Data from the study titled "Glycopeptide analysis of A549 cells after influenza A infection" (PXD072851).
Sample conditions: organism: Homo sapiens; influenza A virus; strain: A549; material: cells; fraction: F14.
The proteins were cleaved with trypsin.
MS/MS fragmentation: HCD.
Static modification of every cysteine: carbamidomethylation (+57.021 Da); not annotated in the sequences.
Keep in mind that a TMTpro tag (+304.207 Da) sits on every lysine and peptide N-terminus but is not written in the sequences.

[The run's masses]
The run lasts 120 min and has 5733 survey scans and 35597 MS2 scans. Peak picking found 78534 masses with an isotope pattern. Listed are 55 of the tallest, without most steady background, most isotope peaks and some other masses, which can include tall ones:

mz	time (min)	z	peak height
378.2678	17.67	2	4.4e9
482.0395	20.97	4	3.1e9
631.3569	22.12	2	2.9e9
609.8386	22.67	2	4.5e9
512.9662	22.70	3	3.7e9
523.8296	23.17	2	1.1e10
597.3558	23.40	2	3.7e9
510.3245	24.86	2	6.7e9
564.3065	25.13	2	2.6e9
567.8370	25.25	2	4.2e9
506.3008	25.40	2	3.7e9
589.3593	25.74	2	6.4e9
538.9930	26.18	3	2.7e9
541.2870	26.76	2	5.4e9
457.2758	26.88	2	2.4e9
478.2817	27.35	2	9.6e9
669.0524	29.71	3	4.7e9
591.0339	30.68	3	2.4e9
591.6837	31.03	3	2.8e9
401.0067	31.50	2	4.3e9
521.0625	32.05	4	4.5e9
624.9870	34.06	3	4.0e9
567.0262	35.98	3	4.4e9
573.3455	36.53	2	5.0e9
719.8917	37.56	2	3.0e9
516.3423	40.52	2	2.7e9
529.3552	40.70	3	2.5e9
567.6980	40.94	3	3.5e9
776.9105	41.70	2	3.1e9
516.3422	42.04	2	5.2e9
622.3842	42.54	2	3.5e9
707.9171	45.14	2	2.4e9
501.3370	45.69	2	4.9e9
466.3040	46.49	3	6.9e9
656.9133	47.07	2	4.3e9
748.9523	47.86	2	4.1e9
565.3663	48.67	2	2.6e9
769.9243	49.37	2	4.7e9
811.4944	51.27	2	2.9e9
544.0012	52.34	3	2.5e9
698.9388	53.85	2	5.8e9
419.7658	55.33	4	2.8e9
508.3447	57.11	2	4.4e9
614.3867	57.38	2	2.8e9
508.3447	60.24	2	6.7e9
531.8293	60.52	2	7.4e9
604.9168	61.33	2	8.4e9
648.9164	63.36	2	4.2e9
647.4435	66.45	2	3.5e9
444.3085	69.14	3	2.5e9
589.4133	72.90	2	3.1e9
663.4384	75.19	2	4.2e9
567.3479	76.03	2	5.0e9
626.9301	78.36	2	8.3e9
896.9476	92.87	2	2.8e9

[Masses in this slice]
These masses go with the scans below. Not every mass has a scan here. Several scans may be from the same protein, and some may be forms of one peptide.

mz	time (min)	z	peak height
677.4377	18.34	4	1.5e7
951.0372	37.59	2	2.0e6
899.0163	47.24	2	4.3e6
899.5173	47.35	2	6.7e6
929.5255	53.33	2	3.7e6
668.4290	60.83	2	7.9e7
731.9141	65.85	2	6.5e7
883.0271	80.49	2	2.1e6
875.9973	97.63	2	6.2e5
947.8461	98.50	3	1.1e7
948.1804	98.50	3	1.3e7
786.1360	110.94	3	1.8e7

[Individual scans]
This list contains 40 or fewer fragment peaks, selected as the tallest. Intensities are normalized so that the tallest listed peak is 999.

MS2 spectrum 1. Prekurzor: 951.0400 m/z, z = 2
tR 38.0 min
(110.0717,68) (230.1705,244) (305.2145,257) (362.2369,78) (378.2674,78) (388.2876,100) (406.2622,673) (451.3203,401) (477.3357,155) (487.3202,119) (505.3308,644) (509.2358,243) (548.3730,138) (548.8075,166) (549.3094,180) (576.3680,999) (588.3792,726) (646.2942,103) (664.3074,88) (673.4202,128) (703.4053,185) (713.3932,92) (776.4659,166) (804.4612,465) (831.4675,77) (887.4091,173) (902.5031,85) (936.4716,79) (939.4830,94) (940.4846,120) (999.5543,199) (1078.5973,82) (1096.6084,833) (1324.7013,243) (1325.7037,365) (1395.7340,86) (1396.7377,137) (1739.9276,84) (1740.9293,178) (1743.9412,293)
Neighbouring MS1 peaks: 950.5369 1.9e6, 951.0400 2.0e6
Peaks accounted for: 451.3203 y1 +K; 588.3792 y2 +H; 703.4053 y3 +D; 831.4675 y4 +Q; 902.5031 y5 +A; 999.5543 y6 +P; 1096.6084 y7 +P; 548.8075 y7^2; 1324.7013 y9 +PM; 1395.7340 y10 +A; 406.2622 b1 +T; 505.3308 b2 +V; 576.3680 b3 +A; 673.4202 b4 +P; 804.4612 b5 +M; 1078.5973 y7-H2O; 487.3202 b2-H2O; 378.2674 a1; 477.3357 a2; 548.3730 a3; 776.4659 a5; 509.2358 internal PPAQD; 646.2942 internal PPAQDH; 110.0717 imm(H); 305.2145 intact tag; 549.3094 y7^2 M+1; 1325.7037 y9 M+1; 1396.7377 y10 M+1
Leading candidate: TVAPMPPAQDHK picked at isotope +1, 99%
From: Trifunctional purine biosynthetic protein adenosine-3 (GART, P22102)

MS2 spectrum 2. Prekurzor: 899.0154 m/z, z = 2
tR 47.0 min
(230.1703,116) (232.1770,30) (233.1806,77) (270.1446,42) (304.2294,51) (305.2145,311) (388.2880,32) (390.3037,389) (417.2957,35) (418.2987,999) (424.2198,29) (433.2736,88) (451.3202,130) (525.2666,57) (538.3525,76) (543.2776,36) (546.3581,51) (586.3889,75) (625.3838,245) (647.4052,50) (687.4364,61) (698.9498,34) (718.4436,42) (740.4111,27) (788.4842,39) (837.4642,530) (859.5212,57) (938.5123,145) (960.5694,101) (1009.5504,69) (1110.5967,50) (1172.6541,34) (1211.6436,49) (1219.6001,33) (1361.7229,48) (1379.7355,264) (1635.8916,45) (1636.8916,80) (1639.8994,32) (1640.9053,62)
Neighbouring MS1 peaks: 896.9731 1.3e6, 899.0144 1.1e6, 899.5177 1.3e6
Peaks accounted for: 451.3202 y1 +K; 538.3525 y2 +S; 625.3838 y3 +S; 740.4111 y4 +D; 837.4642 y5 +P; 938.5123 y6 +T; 1009.5504 y7 +A; 1110.5967 y8 +T; 1211.6436 y9 +T; 1379.7355 y11 +PA; 418.2987 b1 +L; 586.3889 b3 +PA; 687.4364 b4 +T; 788.4842 b5 +T; 859.5212 b6 +A; 960.5694 b7 +T; 1172.6541 b9 +PD; 1361.7229 y11-H2O; 390.3037 a1; 270.1446 internal PAT; 543.2776 internal PATTAT; 305.2145 intact tag
Leading candidate: LPATTATPDSSK, 99%
From: SH3 domain-containing kinase-binding protein 1 (SH3KBP1, Q96B97)

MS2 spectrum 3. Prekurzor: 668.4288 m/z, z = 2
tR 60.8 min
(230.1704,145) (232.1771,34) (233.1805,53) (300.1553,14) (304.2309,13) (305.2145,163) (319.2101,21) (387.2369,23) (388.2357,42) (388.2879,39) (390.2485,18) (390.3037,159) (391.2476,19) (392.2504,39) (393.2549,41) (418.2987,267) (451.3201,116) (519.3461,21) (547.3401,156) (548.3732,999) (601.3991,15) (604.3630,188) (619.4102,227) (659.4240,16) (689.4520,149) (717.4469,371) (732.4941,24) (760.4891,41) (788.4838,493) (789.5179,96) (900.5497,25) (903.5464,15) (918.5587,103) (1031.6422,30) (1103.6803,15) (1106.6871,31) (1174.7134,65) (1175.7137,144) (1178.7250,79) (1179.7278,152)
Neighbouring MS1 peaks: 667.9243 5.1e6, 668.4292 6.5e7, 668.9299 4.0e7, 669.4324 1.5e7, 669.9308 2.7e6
Peaks accounted for: 451.3201 y1 +K; 548.3732 y2 +P; 619.4102 y3 +A; 732.4941 y4 +L; 789.5179 y5 +G; 918.5587 y6 +E; 418.2987 b1 +I; 547.3401 b2 +E; 604.3630 b3 +G; 717.4469 b4 +L; 788.4838 b5 +A; 601.3991 y3-H2O; 900.5497 y6-H2O; 390.3037 a1; 519.3461 a2; 689.4520 a4; 760.4891 a5; 659.4240 prec-H2O^2; 300.1553 internal EGL; 305.2145 intact tag
Leading candidate: IEGLAPK, 99%
From: Mitochondrial import receptor subunit TOM5 homolog (TOMM5, Q8N4H5)

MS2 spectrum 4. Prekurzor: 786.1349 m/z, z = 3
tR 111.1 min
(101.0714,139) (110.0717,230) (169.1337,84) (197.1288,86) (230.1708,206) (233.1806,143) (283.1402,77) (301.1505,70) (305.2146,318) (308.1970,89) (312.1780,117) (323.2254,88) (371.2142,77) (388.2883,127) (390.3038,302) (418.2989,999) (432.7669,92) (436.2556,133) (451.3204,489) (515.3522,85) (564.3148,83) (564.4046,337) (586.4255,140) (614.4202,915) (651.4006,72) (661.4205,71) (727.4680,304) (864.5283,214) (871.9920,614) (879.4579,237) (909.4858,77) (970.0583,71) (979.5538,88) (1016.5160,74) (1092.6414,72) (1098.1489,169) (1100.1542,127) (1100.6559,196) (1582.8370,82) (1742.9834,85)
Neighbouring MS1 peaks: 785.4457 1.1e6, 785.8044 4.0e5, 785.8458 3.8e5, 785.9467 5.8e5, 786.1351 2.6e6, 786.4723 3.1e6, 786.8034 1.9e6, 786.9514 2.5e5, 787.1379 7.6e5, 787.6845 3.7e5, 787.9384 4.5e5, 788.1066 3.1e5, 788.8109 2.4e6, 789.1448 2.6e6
Peaks accounted for: 451.3204 y1 +K; 564.4046 y2 +L; 727.4680 y3 +Y; 864.5283 y4 +H; 432.7669 y4^2; 979.5538 y5 +D; 1092.6414 y6 +L; 1742.9834 y12; 871.9920 y12^2; 970.0583 y14^2 +PV; 418.2989 b1 +L; 515.3522 b2 +P; 614.4202 b3 +V; 390.3038 a1; 586.4255 a3; 169.1337 internal PV-CO; 197.1288 internal PV; 308.1970 internal PPL; 436.2556 internal PPLQ; 564.3148 internal PPLQQ; 101.0714 imm(Q); 110.0717 imm(H); 305.2146 intact tag
Leading candidate: LPVPPLQQSLDHYLK, 99%
From: Carnitine O-acetyltransferase (CRAT, P43155)

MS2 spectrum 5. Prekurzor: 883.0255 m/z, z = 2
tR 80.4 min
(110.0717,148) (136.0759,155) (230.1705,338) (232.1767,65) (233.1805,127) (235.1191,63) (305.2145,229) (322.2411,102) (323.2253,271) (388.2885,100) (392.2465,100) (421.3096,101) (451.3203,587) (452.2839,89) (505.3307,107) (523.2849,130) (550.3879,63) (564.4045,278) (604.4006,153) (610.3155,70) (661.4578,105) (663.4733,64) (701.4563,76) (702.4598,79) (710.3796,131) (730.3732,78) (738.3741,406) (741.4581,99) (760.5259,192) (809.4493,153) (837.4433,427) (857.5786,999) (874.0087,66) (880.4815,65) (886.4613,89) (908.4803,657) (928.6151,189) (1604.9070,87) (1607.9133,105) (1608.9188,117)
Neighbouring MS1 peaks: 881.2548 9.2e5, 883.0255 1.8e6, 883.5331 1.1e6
Peaks accounted for: 451.3203 y1 +K; 564.4045 y2 +L; 663.4733 y3 +V; 760.5259 y4 +P; 857.5786 y5 +P; 928.6151 y6 +A; 523.2849 b1 +W[Dioxidation]; 610.3155 b2 +S; 738.3741 b3 +Q; 837.4433 b4 +V; 908.4803 b5 +A; 710.3796 a3; 809.4493 a4; 880.4815 a5; 305.2145 intact tag
Leading candidate: W[Dioxidation]SQVAPPVLK, 90%
From: ER membrane protein complex subunit 1 (EMC1, Q8N766)

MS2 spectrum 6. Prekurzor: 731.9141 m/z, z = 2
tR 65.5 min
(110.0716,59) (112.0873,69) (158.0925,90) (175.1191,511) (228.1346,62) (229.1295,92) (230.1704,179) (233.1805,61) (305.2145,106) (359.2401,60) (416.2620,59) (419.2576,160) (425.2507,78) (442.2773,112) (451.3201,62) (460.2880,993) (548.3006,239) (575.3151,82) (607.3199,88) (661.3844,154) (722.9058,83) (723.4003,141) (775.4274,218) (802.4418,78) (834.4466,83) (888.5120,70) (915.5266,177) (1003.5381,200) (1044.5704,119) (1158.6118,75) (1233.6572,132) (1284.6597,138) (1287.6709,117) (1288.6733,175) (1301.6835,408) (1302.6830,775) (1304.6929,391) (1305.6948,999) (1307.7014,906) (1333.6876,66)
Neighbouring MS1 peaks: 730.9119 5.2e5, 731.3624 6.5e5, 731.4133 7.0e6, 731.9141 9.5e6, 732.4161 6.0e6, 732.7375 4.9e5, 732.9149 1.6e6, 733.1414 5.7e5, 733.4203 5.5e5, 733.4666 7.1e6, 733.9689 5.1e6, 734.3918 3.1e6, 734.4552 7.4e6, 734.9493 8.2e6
Peaks accounted for: 175.1191 y1 +R; 359.2401 y3 +LA; 460.2880 y4 +T; 575.3151 y5 +D; 802.4418 y7 +NI; 915.5266 y8 +I; 1044.5704 y9 +E; 419.2576 b1 +N; 548.3006 b2 +E; 661.3844 b3 +I; 775.4274 b4 +N; 888.5120 b5 +I; 1003.5381 b6 +D; 158.0925 y1-NH3; 229.1295 y2-NH3; 442.2773 y4-H2O; 722.9058 prec-H2O^2; 723.4003 prec-NH3^2; 228.1346 internal IN; 112.0873 imm(R-NH3); 305.2145 intact tag
Leading candidate: NEINIDTLAR, 99%
From: ER membrane protein complex subunit 1 (EMC1, Q8N766)

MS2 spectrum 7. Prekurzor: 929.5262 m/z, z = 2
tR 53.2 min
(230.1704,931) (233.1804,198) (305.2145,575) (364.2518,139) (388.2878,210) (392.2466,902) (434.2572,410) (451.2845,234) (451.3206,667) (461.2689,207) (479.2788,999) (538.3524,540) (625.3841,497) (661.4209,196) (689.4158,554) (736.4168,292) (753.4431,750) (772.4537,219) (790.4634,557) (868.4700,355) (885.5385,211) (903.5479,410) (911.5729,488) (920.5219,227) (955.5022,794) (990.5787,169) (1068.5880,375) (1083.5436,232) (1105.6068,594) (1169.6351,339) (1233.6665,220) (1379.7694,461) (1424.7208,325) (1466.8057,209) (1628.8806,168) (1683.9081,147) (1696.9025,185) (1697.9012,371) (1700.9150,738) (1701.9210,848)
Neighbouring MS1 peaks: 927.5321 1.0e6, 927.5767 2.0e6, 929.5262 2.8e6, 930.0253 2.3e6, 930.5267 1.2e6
Peaks accounted for: 451.3206 y1 +K; 538.3524 y2 +S; 625.3841 y3 +S; 753.4431 y4 +Q; 868.4700 y5 +D; 955.5022 y6 +S; 1068.5880 y7 +L; 1169.6351 y8 +T; 1379.7694 y10 +PL; 1466.8057 y11 +S; 392.2466 b1 +S; 479.2788 b2 +S; 689.4158 b4 +PL; 790.4634 b5 +T; 903.5479 b6 +L; 990.5787 b7 +S; 1105.6068 b8 +D; 1233.6665 b9 +Q; 736.4168 y4-NH3; 461.2689 b2-H2O; 772.4537 b5-H2O; 885.5385 b6-H2O; 364.2518 a1; 451.2845 a2; 661.4209 a4; 920.5219 prec-H2O^2; 305.2145 intact tag
Leading candidate: SSPLTLSDQSSK, 99%
From: Long-chain-fatty-acid--CoA ligase 4 (ACSL4, O60488)

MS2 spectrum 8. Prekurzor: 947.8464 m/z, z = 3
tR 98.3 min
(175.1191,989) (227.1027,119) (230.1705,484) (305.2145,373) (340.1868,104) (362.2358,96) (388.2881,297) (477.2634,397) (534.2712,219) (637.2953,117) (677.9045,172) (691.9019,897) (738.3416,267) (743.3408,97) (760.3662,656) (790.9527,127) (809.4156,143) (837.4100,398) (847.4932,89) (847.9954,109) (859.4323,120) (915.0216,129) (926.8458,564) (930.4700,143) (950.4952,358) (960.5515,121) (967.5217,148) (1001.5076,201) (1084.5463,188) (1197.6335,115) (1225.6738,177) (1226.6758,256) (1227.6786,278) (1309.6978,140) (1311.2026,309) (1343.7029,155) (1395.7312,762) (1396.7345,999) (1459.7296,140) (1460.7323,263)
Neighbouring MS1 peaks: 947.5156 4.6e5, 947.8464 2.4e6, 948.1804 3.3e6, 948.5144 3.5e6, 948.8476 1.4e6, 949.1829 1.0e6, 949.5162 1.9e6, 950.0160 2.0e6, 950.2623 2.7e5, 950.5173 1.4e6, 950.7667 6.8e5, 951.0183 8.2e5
Peaks accounted for: 175.1191 y1 +R; 534.2712 y4 +IMD; 760.3662 y6 +PE; 859.4323 y7 +V; 930.4700 y8 +A; 1001.5076 y9 +A; 1459.7296 y13; 362.2358 b1 +G; 477.2634 b2 +D; 637.2953 b3 +C; 738.3416 b4 +T; 837.4100 b5 +V; 950.4952 b6 +L; 691.9019 b7^2 +K; 790.9527 b9^2 +PT; 847.4932 b10^2 +L; 743.3408 y6-NH3; 1084.5463 y10-CH4SO; 1197.6335 y11-CH4SO; 1395.7312 y13-CH4SO; 809.4156 a5; 227.1027 internal PE; 340.1868 internal PEI; 305.2145 intact tag; 847.9954 b10^2 M+1; 1396.7345 y13-CH4SO M+1
Leading candidate: GDCTVLKPTLM[Oxidation]AAVPEIMDR, 99%
From: Long-chain-fatty-acid--CoA ligase 4 (ACSL4, O60488)

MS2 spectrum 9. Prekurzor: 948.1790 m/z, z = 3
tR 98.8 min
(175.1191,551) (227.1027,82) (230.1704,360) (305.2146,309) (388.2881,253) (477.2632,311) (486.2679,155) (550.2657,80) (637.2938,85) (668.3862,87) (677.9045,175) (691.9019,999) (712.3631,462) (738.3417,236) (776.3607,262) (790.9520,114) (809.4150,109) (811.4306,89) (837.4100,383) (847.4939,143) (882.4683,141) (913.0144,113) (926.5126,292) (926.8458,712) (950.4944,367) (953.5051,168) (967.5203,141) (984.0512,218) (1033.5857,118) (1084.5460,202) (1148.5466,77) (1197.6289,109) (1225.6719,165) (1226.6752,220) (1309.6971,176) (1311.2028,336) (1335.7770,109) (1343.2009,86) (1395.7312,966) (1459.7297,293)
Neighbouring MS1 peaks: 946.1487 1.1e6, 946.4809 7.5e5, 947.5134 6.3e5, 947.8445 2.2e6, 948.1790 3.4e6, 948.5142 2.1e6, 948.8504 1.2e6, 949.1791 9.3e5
Peaks accounted for: 175.1191 y1 +R; 550.2657 y4 +IM[Oxidation]D; 776.3607 y6 +PE; 1148.5466 y10; 1459.7297 y13 +PTL; 477.2632 b2 +GD; 637.2938 b3 +C; 738.3417 b4 +T; 837.4100 b5 +V; 950.4944 b6 +L; 691.9019 b7^2 +K; 790.9520 b9^2 +PT; 847.4939 b10^2 +L; 913.0144 b11^2 +M; 984.0512 b13^2 +AA; 1033.5857 b14^2 +V; 486.2679 y4-CH4SO; 712.3631 y6-CH4SO; 811.4306 y7-CH4SO; 882.4683 y8-CH4SO; 953.5051 y9-CH4SO; 1084.5460 y10-CH4SO; 1197.6289 y11-CH4SO; 1395.7312 y13-CH4SO; 809.4150 a5; 926.5126 prec-CH4SO^3; 227.1027 internal PE; 305.2146 intact tag; 926.8458 prec-CH4SO^3 M+1
Leading candidate: GDCTVLKPTLMAAVPEIM[Oxidation]DR picked at isotope +1, 99%
From: Long-chain-fatty-acid--CoA ligase 4 (ACSL4, O60488)

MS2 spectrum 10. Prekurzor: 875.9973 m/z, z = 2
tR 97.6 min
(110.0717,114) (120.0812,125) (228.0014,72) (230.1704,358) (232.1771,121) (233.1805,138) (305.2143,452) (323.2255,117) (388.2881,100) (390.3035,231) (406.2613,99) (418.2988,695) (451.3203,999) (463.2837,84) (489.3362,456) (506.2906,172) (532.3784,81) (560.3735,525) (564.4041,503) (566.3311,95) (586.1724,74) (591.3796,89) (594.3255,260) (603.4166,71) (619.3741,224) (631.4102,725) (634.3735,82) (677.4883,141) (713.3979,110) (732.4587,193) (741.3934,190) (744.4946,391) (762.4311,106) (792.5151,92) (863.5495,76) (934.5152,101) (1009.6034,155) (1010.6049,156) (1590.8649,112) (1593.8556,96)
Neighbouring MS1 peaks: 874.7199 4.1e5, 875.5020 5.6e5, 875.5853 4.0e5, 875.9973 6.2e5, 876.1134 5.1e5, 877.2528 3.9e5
Peaks accounted for: 451.3203 y1 +K; 564.4041 y2 +I; 1009.6034 y6; 406.2613 b1 +T; 463.2837 b2 +G; 594.3255 b3 +M; 741.3934 b4 +F; 566.3311 a3; 713.3979 a4; 120.0812 imm(F); 305.2143 intact tag; 1010.6049 y6 M+1
Leading candidate: TGMFPSNFIK picked at isotope +1, 99%
From: SH3 domain-containing kinase-binding protein 1 (SH3KBP1, Q96B97)

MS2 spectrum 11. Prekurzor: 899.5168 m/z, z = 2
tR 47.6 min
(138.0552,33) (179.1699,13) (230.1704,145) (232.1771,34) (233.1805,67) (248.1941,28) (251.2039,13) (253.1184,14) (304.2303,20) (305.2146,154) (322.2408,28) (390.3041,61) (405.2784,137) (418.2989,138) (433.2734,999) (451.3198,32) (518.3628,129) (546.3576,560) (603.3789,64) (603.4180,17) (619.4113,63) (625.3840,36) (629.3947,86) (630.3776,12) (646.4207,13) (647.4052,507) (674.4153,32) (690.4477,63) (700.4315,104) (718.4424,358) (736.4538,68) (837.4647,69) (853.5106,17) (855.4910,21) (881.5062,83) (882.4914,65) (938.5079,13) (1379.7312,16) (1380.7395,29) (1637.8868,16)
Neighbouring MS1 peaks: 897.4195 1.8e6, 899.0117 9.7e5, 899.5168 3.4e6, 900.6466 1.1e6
Peaks accounted for: 451.3198 y1 +K; 625.3840 y3 +SS; 837.4647 y5 +PD; 938.5079 y6 +T; 1379.7312 y11; 418.2989 b1 +L; 390.3041 a1; 305.2146 intact tag; 1380.7395 y11 M+1
Leading candidate: LPATTATPDSSK picked at isotope +1, 75%
From: SH3 domain-containing kinase-binding protein 1 (SH3KBP1, Q96B97), if the peptide is right

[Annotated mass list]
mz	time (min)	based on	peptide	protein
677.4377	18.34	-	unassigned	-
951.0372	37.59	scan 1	TVAPMPPAQDHK picked at isotope +1	GART
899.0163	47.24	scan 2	LPATTATPDSSK	SH3KBP1
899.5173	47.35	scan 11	LPATTATPDSSK picked at isotope +1 (uncertain)	SH3KBP1, if the peptide is right
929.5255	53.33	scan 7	SSPLTLSDQSSK	ACSL4
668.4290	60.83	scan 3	IEGLAPK	TOMM5
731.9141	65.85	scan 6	NEINIDTLAR	EMC1
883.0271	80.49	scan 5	W[Dioxidation]SQVAPPVLK	EMC1
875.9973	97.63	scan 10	TGMFPSNFIK picked at isotope +1	SH3KBP1
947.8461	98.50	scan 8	GDCTVLKPTLM[Oxidation]AAVPEIMDR	ACSL4
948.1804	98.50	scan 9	GDCTVLKPTLMAAVPEIM[Oxidation]DR picked at isotope +1	ACSL4
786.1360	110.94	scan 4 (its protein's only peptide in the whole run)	LPVPPLQQSLDHYLK	CRAT (rests on one peptide)

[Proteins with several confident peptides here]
- Scans 2 and 10: 2 peptides of SH3 domain-containing kinase-binding protein 1 (SH3KBP1, Q96B97). These scans cover residues 144-153 and 248-259 of its 665 residues. Scan 11 may belong here too.
- Scans 5 and 6: 2 peptides of ER membrane protein complex subunit 1 (EMC1, Q8N766). These scans cover residues 518-527 and 611-620 of its 993 residues.
- Scans 7, 8 and 9: 2 peptides of Long-chain-fatty-acid--CoA ligase 4 (ACSL4, O60488). These scans cover residues 343-354 and 361-380 of its 711 residues.